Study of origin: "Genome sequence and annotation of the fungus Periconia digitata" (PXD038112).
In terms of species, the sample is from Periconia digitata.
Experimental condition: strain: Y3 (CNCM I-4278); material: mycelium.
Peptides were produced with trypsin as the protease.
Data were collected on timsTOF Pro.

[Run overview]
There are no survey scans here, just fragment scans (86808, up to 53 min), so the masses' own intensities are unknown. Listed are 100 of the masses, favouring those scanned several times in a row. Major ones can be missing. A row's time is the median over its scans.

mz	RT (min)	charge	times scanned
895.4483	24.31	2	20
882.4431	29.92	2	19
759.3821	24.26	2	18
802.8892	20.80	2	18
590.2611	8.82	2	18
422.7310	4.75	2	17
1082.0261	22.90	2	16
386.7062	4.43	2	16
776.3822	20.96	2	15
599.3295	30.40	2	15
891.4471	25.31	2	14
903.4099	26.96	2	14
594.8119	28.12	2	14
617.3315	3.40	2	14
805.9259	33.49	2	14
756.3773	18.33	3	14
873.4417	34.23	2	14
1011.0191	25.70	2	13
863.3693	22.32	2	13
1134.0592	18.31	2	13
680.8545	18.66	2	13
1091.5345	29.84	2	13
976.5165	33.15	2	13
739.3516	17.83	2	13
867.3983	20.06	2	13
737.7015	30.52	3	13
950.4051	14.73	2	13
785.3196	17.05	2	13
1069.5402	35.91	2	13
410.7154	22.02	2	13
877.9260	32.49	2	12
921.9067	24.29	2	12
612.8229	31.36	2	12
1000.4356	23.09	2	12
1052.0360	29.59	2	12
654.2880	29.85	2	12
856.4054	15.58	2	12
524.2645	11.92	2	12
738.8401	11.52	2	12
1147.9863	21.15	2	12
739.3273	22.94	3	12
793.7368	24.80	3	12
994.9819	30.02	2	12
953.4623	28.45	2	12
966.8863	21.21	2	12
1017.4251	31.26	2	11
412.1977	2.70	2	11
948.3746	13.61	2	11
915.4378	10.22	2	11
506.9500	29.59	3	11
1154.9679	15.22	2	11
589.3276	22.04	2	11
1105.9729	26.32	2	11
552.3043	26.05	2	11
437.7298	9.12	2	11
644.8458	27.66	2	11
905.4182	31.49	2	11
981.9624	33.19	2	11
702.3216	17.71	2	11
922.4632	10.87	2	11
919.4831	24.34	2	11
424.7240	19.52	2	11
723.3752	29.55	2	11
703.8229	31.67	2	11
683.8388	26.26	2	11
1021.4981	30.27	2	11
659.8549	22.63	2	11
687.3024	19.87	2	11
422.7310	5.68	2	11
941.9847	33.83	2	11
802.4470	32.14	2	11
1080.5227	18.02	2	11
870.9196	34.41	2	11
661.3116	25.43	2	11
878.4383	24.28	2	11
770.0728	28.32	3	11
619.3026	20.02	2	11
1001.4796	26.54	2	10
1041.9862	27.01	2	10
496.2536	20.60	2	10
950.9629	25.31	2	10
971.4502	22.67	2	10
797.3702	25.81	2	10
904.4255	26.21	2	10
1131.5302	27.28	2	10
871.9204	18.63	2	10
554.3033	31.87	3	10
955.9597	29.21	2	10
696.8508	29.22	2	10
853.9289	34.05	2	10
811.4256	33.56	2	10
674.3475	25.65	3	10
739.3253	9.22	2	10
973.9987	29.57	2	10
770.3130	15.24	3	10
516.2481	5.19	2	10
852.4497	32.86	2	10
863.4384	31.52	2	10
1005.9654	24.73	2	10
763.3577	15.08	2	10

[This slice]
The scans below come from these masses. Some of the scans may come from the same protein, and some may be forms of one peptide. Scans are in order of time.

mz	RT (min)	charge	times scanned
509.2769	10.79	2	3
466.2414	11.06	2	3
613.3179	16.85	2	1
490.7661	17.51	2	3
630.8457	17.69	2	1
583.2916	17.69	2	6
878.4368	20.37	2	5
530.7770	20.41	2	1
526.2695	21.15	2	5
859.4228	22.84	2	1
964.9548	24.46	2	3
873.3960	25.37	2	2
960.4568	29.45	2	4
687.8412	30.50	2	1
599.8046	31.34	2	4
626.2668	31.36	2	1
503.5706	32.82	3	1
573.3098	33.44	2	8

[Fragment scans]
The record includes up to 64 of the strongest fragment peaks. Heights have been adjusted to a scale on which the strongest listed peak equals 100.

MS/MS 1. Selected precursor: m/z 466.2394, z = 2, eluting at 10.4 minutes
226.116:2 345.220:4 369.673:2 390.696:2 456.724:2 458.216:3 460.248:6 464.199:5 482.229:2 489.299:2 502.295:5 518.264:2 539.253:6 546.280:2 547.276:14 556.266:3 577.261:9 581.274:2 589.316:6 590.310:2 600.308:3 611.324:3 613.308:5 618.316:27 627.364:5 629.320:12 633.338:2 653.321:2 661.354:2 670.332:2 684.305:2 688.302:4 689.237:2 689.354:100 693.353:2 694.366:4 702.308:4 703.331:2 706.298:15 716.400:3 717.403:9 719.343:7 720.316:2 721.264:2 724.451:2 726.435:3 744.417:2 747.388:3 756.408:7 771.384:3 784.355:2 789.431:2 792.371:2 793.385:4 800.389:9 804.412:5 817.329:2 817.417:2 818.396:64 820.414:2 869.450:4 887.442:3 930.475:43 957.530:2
Peptide candidates:
- IEAASDAVR (prob. 0.98)
Protein: VPS9 domain-containing protein (PDIGIT_LOCUS13693, A0A9W4UQL6)
Fragment ions:
689.354 → y7
818.396 → y8
618.316 → y6
547.276 → y5
800.389 → y8-H2O
460.248 → y4
345.220 → y3
600.308 → y6-H2O

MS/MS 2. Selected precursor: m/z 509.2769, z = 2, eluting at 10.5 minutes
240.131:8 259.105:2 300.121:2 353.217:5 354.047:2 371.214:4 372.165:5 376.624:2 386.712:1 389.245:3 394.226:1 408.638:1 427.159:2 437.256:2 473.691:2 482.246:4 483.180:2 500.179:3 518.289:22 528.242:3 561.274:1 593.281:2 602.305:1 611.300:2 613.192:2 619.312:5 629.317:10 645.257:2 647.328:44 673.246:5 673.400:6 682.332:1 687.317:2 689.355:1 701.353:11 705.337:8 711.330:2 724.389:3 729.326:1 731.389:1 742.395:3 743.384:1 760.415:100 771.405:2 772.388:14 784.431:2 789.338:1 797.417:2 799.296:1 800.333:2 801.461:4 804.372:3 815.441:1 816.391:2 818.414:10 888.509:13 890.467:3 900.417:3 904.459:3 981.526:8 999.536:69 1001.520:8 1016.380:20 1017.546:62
Peptide candidates:
- EKLEEITR (prob. 0.98)
Protein: Tetratricopeptide SHNi-TPR domain-containing protein (PDIGIT_LOCUS8553, A0A9W4UIH1)
Fragment ions:
760.415 → y6
1017.546 → prec
647.328 → y5
518.289 → y4
888.509 → y7
629.317 → b5
240.131 → b2-H2O
353.217 → b3-H2O
742.395 → b6
389.245 → y3
724.389 → b6-H2O
611.300 → b5-H2O
743.384 → y6-NH3

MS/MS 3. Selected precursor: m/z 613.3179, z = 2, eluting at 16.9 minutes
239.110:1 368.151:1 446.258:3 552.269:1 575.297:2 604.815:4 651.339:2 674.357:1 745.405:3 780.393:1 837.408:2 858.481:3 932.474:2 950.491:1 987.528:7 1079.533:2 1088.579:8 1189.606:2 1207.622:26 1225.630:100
Peptide candidates:
- HTELAVEGLEK (prob. 0.99)
Protein: Tetratricopeptide SHNi-TPR domain-containing protein (PDIGIT_LOCUS8553, A0A9W4UIH1)
Fragment ions:
1225.630 → prec
1088.579 → y10
987.528 → y9
604.815 → prec-NH3++
745.405 → y7
858.481 → y8
446.258 → y4
837.408 → b8
1079.533 → b10
575.297 → y5
651.339 → b6
932.474 → b9-H2O
674.357 → y6
368.151 → b3
552.269 → b5
239.110 → b2
780.393 → b7
950.491 → b9

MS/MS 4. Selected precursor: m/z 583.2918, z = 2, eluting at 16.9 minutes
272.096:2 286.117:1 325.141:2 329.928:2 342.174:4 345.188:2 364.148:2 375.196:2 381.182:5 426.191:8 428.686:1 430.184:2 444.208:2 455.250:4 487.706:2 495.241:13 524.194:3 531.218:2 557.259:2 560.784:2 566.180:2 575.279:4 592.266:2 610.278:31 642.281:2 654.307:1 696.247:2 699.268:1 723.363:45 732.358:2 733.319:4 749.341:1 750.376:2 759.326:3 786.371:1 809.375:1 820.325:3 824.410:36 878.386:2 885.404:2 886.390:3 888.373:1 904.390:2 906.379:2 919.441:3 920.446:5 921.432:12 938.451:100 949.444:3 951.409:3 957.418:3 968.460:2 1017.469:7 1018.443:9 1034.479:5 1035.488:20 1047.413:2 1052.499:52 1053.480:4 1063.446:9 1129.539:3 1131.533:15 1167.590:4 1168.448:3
Peptide candidates:
- INNTLDNSFK (prob. 0.99)
Protein: VPS9 domain-containing protein (PDIGIT_LOCUS13693, A0A9W4UQL6)
Fragment ions:
938.451 → y8
1052.499 → y9
723.363 → y6
824.410 → y7
610.278 → y5
921.432 → y8-NH3
426.191 → b4-NH3
1034.479 → y9-H2O
920.446 → y8-H2O
342.174 → b3
444.208 → internal NTLD
592.266 → y5-H2O
654.307 → b6-NH3

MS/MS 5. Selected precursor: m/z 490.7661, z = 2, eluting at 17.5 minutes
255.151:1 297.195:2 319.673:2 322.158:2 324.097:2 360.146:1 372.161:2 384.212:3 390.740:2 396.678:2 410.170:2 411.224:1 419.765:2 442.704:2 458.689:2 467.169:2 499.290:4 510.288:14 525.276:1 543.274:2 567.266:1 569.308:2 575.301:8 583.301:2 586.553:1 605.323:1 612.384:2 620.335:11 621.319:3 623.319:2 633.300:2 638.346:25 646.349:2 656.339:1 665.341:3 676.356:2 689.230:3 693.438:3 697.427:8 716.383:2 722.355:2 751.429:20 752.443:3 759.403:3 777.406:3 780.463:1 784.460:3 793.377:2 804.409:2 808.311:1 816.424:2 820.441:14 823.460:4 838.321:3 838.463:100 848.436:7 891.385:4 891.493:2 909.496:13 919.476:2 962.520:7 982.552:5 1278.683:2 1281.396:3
Peptide candidates:
- AASLQYSLK (prob. 0.99)
Protein: Tetratricopeptide SHNi-TPR domain-containing protein (PDIGIT_LOCUS8553, A0A9W4UIH1)
Fragment ions:
838.463 → y7
638.346 → y5
751.429 → y6
510.288 → y4
909.496 → y8
620.335 → y5-H2O
621.319 → y5-NH3
816.424 → b8-H2O
891.493 → y8-H2O
319.673 → y5++
411.224 → y7-NH3++

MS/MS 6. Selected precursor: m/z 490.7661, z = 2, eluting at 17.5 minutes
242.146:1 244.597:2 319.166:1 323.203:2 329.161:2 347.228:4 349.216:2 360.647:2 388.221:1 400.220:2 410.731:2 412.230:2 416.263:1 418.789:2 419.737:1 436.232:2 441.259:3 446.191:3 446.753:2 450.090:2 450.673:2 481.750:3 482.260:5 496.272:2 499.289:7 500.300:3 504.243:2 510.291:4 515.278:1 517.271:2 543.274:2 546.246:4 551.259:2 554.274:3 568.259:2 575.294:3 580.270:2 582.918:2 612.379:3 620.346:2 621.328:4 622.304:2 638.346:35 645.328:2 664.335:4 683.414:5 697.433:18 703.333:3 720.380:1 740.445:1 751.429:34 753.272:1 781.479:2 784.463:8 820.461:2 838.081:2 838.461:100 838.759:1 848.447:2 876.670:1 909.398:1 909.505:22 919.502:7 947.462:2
The same precursor as scan 5 and at about the same time. Recurring here: that scan's y4, y5, y6, y7 and y8.
Peptide candidates:
- AASLQYSLK (prob. 0.99)
Protein: Tetratricopeptide SHNi-TPR domain-containing protein (PDIGIT_LOCUS8553, A0A9W4UIH1)
Fragment ions:
838.461 → y7
638.346 → y5
751.429 → y6
909.505 → y8
482.260 → prec-NH3++
621.328 → y5-NH3
347.228 → y3
510.291 → y4
703.333 → b7-H2O
410.731 → y7-H2O++
620.346 → y5-H2O
820.461 → y7-H2O
400.220 → internal ASLQ
419.737 → y7++

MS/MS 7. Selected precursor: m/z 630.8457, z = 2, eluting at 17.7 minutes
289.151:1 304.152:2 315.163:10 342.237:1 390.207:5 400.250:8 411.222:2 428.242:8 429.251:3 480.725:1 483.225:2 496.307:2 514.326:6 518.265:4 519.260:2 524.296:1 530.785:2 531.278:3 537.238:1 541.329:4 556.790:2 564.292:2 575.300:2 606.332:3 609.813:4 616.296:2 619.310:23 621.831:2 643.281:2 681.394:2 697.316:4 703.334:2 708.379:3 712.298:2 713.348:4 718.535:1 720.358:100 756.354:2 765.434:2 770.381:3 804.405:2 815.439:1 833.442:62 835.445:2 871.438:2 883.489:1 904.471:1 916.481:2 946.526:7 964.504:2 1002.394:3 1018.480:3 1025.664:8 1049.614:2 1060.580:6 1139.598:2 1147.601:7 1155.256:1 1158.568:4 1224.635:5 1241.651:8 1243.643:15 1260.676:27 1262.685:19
Peptide candidates:
- LSNLITTQTNR (prob. 0.99)
Protein: VPS9 domain-containing protein (PDIGIT_LOCUS13693, A0A9W4UQL6)
Fragment ions:
720.358 → y6
833.442 → y7
1260.676 → prec
619.310 → y5
315.163 → b3
428.242 → b4
400.250 → a4
946.526 → y8
1147.601 → y10
1060.580 → y9
390.207 → y3
541.329 → b5
518.265 → y4
703.334 → y6-NH3
411.222 → b4-NH3
530.785 → y9++
621.831 → prec-H2O++
815.439 → y7-H2O
524.296 → b5-NH3

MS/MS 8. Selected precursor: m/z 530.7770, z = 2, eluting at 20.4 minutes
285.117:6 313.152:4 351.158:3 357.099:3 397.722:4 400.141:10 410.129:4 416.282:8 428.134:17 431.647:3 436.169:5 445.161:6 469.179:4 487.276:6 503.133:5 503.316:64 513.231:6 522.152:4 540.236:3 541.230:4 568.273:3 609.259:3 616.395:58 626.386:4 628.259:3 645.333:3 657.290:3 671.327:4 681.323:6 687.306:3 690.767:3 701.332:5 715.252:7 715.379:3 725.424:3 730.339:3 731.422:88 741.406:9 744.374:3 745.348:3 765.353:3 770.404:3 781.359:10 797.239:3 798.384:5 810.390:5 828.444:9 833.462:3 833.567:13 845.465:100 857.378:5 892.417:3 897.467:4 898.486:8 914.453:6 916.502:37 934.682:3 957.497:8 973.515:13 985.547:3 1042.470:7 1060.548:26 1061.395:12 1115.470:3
Peptide candidates:
- SGANDISGLVK (prob. 0.99)
Protein: Tetratricopeptide SHNi-TPR domain-containing protein (PDIGIT_LOCUS8553, A0A9W4UIH1)
Fragment ions:
845.465 → y8
731.422 → y7
503.316 → y5
616.395 → y6
916.502 → y9
1060.548 → prec
428.134 → b5-NH3
973.515 → y10
828.444 → y8-NH3
416.282 → y4
898.486 → y9-H2O
445.161 → b5
914.453 → b10
487.276 → y10++
541.230 → b6-NH3
628.259 → b7-NH3
540.236 → b6-H2O

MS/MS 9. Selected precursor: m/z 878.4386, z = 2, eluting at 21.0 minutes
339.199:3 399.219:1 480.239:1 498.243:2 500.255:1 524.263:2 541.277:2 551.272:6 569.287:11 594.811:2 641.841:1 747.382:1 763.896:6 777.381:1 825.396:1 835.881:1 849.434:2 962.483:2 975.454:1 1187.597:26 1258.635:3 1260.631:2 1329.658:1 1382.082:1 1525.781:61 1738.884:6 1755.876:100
Peptide candidates:
- TEPVAAPQNTSAVDSIR (prob. 0.90)
Protein: VPS9 domain-containing protein (PDIGIT_LOCUS13693, A0A9W4UQL6)
Fragment ions:
1755.876 → prec
1525.781 → y15
1187.597 → y11
569.287 → b6
551.272 → b6-H2O
1258.635 → y12
339.199 → internal PVAA
962.483 → y9
498.243 → b5
777.381 → b8-NH3
480.239 → b5-H2O
747.382 → y7
1329.658 → y13

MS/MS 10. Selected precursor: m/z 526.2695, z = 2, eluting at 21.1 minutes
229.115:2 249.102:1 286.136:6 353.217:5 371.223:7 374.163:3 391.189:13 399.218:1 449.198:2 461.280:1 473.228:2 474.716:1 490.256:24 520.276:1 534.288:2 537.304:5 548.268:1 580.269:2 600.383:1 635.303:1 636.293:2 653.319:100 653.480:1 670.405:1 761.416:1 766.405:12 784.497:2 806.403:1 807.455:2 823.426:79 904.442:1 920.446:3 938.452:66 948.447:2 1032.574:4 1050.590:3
Peptide candidates:
- LDGLYVSER (prob. 0.99)
Protein: Large ribosomal subunit protein uL6 alpha-beta domain-containing protein (PDIGIT_LOCUS110, A0A9W4XJ65)
Fragment ions:
653.319 → y5
823.426 → y7
938.452 → y8
490.256 → y4
391.189 → y3
766.405 → y6
371.223 → a4
286.136 → b3
374.163 → y3-NH3
920.446 → y8-H2O
473.228 → y4-NH3
229.115 → b2
636.293 → y5-NH3
449.198 → internal DGLY
399.218 → b4
806.403 → y7-NH3
635.303 → y5-H2O

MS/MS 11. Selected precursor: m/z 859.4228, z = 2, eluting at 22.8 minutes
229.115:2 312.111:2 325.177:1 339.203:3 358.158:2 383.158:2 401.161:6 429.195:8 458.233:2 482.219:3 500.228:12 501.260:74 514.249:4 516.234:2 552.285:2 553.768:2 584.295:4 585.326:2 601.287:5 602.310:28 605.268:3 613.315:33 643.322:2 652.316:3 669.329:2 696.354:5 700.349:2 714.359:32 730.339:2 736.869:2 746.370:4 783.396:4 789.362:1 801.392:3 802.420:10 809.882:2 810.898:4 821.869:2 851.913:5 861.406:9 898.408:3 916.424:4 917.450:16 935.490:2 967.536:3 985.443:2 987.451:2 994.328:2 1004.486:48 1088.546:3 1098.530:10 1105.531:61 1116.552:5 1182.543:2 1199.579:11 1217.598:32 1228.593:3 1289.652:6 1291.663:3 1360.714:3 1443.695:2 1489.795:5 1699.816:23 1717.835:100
Peptide candidates:
- VEEAALTSDSLTPEQK (prob. 0.99)
Protein: Tetratricopeptide SHNi-TPR domain-containing protein (PDIGIT_LOCUS8553, A0A9W4UIH1)
Fragment ions:
1717.835 → prec
501.260 → y4
1105.531 → y10
1004.486 → y9
613.315 → b6
1217.598 → b12
714.359 → b7
602.310 → y5
917.450 → y8
500.228 → b5
1199.579 → b12-H2O
802.420 → y7
1098.530 → b11-H2O
429.195 → b4
1289.652 → y12
401.161 → internal EEAA
696.354 → b7-H2O
1116.552 → b11
601.287 → y11-NH3++
916.424 → b9
584.295 → y5-H2O
783.396 → b8-H2O
1360.714 → y13
1088.546 → a11
801.392 → b8
898.408 → b9-H2O
482.219 → b5-H2O
987.451 → y9-NH3
358.158 → b3
809.882 → y15++
985.443 → b10-H2O
229.115 → b2
1443.695 → b14
736.869 → y14-NH3++

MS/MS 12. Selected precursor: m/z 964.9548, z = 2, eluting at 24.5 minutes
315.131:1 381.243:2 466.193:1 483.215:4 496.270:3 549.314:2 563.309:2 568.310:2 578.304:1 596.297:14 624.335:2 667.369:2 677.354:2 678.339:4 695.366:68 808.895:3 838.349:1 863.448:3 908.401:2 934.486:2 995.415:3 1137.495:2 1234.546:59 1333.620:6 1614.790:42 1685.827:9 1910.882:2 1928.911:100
Peptide candidates:
- DQAPALVPAASATDDASGSGK (prob. 0.90)
Protein: Tetratricopeptide SHNi-TPR domain-containing protein (PDIGIT_LOCUS8553, A0A9W4UIH1)
Fragment ions:
1928.911 → prec
695.366 → b7
1234.546 → y14
1614.790 → y18
596.297 → b6
1685.827 → y19
1333.620 → y15
483.215 → b5
678.339 → b7-NH3
995.415 → y11
863.448 → b9
667.369 → a7
934.486 → b10
908.401 → y10
677.354 → b7-H2O
1137.495 → y13
315.131 → b3
466.193 → b5-NH3
578.304 → b6-H2O

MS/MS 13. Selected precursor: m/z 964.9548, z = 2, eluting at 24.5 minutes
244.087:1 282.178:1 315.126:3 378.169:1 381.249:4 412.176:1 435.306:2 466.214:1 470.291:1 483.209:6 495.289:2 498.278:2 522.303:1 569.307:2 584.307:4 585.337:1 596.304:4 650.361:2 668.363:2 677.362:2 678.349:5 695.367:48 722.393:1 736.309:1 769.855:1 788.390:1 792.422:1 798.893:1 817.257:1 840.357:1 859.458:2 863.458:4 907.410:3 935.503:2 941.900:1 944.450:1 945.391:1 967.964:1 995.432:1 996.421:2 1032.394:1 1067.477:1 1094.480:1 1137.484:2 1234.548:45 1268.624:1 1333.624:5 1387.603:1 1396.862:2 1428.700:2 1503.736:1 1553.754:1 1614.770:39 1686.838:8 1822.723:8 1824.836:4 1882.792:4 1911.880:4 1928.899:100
The same precursor as scan 12 and at about the same time. Shared peaks include that scan's b6, b7, b9, y11, y13, y14, y15 and y18.
Peptide candidates:
- DQAPALVPAASATDDASGSGK (prob. 0.90)
Protein: Tetratricopeptide SHNi-TPR domain-containing protein (PDIGIT_LOCUS8553, A0A9W4UIH1)
Fragment ions:
1928.899 → prec
695.367 → b7
1234.548 → y14
1614.770 → y18
483.209 → b5
678.349 → b7-NH3
1333.624 → y15
381.249 → internal PALV
596.304 → b6
863.458 → b9
315.126 → b3
677.362 → b7-H2O
1137.484 → y13
1428.700 → y16-H2O
792.422 → b8
282.178 → internal PAL
736.309 → y8
412.176 → b4
995.432 → y11
244.087 → b2
798.893 → y18-H2O++

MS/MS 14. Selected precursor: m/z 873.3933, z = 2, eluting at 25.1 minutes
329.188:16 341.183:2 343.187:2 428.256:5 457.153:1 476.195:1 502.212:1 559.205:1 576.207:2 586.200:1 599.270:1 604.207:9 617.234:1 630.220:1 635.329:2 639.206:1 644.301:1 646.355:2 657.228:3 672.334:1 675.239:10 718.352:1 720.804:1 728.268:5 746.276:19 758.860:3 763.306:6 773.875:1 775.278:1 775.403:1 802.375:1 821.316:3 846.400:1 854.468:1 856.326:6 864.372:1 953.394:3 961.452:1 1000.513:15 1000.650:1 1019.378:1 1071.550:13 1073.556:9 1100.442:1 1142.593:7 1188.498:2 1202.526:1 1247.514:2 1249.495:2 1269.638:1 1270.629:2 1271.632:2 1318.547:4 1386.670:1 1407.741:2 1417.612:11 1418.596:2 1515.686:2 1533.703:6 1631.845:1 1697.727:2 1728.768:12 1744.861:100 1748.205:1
Peptide candidates:
- TEEDEAAQPEFAVPGR (prob. 0.99)
Protein: VPS9 domain-containing protein (PDIGIT_LOCUS13693, A0A9W4UQL6)
Fragment ions:
746.276 → b7
329.188 → y3
1000.513 → y9
1071.550 → y10
1417.612 → b13
675.239 → b6
604.207 → b5
1142.593 → y11
856.326 → b8-H2O
428.256 → y4
728.268 → b7-H2O
1318.547 → b12
657.228 → b6-H2O
953.394 → b9-H2O
1247.514 → b11
576.207 → a5
1515.686 → y14
1271.632 → y12
646.355 → y6
586.200 → b5-H2O
1100.442 → b10
854.468 → y8-H2O
775.403 → y7
457.153 → b4-H2O
1386.670 → y13

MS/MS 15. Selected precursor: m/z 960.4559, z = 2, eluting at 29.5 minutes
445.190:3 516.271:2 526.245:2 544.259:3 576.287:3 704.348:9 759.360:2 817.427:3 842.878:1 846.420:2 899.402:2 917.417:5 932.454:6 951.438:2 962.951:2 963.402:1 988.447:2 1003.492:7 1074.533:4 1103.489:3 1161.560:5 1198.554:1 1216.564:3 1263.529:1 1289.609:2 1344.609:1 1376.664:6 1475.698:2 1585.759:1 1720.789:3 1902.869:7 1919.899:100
Peptide candidates:
- SLEDVSQSAADIQQIC[Carbamidomethyl]R (prob. 0.99)
Protein: Large ribosomal subunit protein uL6 alpha-beta domain-containing protein (PDIGIT_LOCUS110, A0A9W4XJ65)
Fragment ions:
1919.899 → prec
704.348 → y5
1003.492 → y8
932.454 → y7
1376.664 → y12
1161.560 → y10
917.417 → b9
1074.533 → y9
544.259 → b5
1216.564 → b12
817.427 → y6
1103.489 → b11
576.287 → y4
445.190 → b4
1289.609 → y11
759.360 → b7
988.447 → b10
526.245 → b5-H2O
1475.698 → y13
951.438 → prec-H2O++
899.402 → b9-H2O
1344.609 → b13
1198.554 → b12-H2O
1585.759 → b15

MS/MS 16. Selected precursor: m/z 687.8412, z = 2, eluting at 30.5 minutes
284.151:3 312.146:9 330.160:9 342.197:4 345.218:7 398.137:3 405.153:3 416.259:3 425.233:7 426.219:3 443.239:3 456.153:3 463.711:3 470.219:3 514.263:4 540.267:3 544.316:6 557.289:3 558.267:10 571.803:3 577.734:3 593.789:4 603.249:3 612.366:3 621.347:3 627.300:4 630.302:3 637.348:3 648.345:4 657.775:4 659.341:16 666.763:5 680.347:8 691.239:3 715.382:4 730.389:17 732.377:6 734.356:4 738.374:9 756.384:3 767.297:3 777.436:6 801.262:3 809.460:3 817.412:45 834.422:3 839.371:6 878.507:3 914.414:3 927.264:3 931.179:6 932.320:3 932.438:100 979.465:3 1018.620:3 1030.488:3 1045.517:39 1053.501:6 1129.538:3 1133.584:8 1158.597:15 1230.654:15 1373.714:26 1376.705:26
Peptide candidates:
- ESIIDSADQALGR (prob. 0.99)
Protein: VPS9 domain-containing protein (PDIGIT_LOCUS13693, A0A9W4UQL6)
Fragment ions:
932.438 → y9
817.412 → y8
1045.517 → y10
730.389 → y7
659.341 → y6
1158.597 → y11
558.267 → b5
330.160 → b3
425.233 → b4-H2O
345.218 → y3
544.316 → y5
342.197 → internal IID
627.300 → b6-H2O
514.263 → y10-H2O++
914.414 → y9-H2O
540.267 → b5-H2O
443.239 → b4
416.259 → y4

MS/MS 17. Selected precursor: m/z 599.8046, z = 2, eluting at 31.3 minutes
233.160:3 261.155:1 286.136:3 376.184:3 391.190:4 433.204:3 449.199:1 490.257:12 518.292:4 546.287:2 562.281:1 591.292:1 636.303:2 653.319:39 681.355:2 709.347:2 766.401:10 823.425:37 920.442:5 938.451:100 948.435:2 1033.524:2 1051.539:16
Compared with scan 10, this peptide measures about 147.07 Da heavier. The peaks in common include that scan's y3, y4, y5, y6, y7 and y8. Shifted by that mass: that scan's b2 to 376.184 (b3 here), b3 to 433.204 (b4 here), b4 to 546.287 (b5 here).
Peptide candidates:
- FLDGLYVSER (prob. 0.99)
Protein: Large ribosomal subunit protein uL6 alpha-beta domain-containing protein (PDIGIT_LOCUS110, A0A9W4XJ65)
Fragment ions:
938.451 → y8
653.319 → y5
823.425 → y7
1051.539 → y9
490.257 → y4
766.401 → y6
920.442 → y8-H2O
391.190 → y3
518.292 → a5
286.136 → internal LDG
233.160 → a2
376.184 → b3
433.204 → b4
709.347 → b6
546.287 → b5
681.355 → a6
1033.524 → y9-H2O
591.292 → prec-NH3++
449.199 → internal DGLY
261.155 → b2

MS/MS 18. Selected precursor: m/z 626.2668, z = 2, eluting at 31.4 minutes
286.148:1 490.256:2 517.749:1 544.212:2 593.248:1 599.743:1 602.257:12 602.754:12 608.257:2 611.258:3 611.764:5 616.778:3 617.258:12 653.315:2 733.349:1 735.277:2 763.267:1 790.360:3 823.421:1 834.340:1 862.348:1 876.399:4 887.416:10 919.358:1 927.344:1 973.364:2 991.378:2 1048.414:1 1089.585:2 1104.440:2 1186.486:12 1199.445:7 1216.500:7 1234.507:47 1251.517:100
Peptide candidates:
- FLDGLYVSER, carrying an iron(III) ion in place of three protons (+52.911 Da) at an undetermined site (prob. 0.40)
- anything else (prob. 0.60)
Protein: Large ribosomal subunit protein uL6 alpha-beta domain-containing protein (PDIGIT_LOCUS110, A0A9W4XJ65), if the peptide is right
Fragment ions:
617.258 → prec-H2O++
544.212 → y9-NH3++
1104.440 → y9
490.256 → y4
653.315 → y5
286.148 → y2-H2O
823.421 → y7

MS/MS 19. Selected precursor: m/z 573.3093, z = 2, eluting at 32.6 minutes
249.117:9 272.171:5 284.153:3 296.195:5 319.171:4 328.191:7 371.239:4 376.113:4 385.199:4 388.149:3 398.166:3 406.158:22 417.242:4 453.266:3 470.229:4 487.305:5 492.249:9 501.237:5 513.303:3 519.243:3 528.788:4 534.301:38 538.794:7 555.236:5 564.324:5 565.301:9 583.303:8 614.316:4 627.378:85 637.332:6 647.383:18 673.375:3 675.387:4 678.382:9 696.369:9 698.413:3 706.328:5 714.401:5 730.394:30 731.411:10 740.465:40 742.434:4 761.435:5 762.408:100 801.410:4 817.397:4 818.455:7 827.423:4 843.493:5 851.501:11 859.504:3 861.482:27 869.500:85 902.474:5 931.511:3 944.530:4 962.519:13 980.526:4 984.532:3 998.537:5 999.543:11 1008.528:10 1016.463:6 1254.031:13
Peptide candidates:
- FEELPIEIR (prob. 0.99)
Protein: VPS9 domain-containing protein (PDIGIT_LOCUS13693, A0A9W4UQL6)
Fragment ions:
869.500 → y7
627.378 → y5
740.465 → y6
406.158 → b3
851.501 → y7-H2O
249.117 → a2
501.237 → b4-H2O
998.537 → y8
980.526 → y8-H2O
417.242 → y3
453.266 → internal ELPI
513.303 → y4-NH3
388.149 → b3-H2O
519.243 → b4
Further peaks fit a co-eluting peptide: GDLVDLYVPR (2+, m/z 573.81): y2 272.171, y3 371.239, y4 534.301, y5 647.383, y6 762.408, y7 861.482

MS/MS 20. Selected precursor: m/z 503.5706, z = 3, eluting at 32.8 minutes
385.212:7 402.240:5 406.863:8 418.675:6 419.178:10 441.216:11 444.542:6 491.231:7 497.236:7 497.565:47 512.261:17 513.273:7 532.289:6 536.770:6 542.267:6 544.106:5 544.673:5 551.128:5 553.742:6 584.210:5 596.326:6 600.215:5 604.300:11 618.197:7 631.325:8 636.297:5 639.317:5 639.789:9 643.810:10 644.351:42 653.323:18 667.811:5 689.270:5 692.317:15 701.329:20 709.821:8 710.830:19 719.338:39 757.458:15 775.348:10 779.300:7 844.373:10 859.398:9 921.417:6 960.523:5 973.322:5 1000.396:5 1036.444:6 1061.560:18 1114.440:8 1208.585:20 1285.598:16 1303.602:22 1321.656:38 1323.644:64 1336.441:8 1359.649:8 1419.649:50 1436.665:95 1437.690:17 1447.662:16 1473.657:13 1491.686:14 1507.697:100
Peptide candidates: unknown

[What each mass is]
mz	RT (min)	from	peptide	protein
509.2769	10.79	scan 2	EKLEEITR	Tetratricopeptide SHNi-TPR domain-containing protein (A0A9W4UIH1)
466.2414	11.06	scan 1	IEAASDAVR	VPS9 domain-containing protein (A0A9W4UQL6)
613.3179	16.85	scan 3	HTELAVEGLEK	Tetratricopeptide SHNi-TPR domain-containing protein (A0A9W4UIH1)
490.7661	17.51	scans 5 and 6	AASLQYSLK	Tetratricopeptide SHNi-TPR domain-containing protein (A0A9W4UIH1)
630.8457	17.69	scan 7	LSNLITTQTNR	VPS9 domain-containing protein (A0A9W4UQL6)
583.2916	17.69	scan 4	INNTLDNSFK	VPS9 domain-containing protein (A0A9W4UQL6)
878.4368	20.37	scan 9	TEPVAAPQNTSAVDSIR	VPS9 domain-containing protein (A0A9W4UQL6)
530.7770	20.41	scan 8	SGANDISGLVK	Tetratricopeptide SHNi-TPR domain-containing protein (A0A9W4UIH1)
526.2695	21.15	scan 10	LDGLYVSER	Large ribosomal subunit protein uL6 alpha-beta domain-containing protein (A0A9W4XJ65)
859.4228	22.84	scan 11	VEEAALTSDSLTPEQK	Tetratricopeptide SHNi-TPR domain-containing protein (A0A9W4UIH1)
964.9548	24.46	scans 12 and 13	DQAPALVPAASATDDASGSGK	Tetratricopeptide SHNi-TPR domain-containing protein (A0A9W4UIH1)
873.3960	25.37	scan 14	TEEDEAAQPEFAVPGR	VPS9 domain-containing protein (A0A9W4UQL6)
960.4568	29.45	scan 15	SLEDVSQSAADIQQIC[Carbamidomethyl]R	Large ribosomal subunit protein uL6 alpha-beta domain-containing protein (A0A9W4XJ65)
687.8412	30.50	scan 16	ESIIDSADQALGR	VPS9 domain-containing protein (A0A9W4UQL6)
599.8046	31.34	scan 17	FLDGLYVSER	Large ribosomal subunit protein uL6 alpha-beta domain-containing protein (A0A9W4XJ65)
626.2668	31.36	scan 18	FLDGLYVSER plus an iron(III) ion in place of three protons (+52.911 Da), site not determined (only a guess)	Large ribosomal subunit protein uL6 alpha-beta domain-containing protein (A0A9W4XJ65), if the peptide is right
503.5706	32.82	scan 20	unassigned	-
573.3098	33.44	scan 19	FEELPIEIR	VPS9 domain-containing protein (A0A9W4UQL6)

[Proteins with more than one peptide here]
- Scans 1, 4, 7, 9, 14, 16 and 19: 7 peptides of VPS9 domain-containing protein (PDIGIT_LOCUS13693, A0A9W4UQL6). These scans cover residues 72-96, 439-481 and 594-610 of its 737 residues.
- Scans 2, 3, 5, 6, 8, 11, 12 and 13: 6 peptides of Tetratricopeptide SHNi-TPR domain-containing protein (PDIGIT_LOCUS8553, A0A9W4UIH1). These scans cover residues 27-43, 303-313, 317-332, 397-407 and 412-432 of its 453 residues.
- Scans 10, 15 and 17: 3 peptides of Large ribosomal subunit protein uL6 alpha-beta domain-containing protein (PDIGIT_LOCUS110, A0A9W4XJ65). These scans cover residues 152-168 and 177-186 of its 194 residues. Scan 18 may belong here too.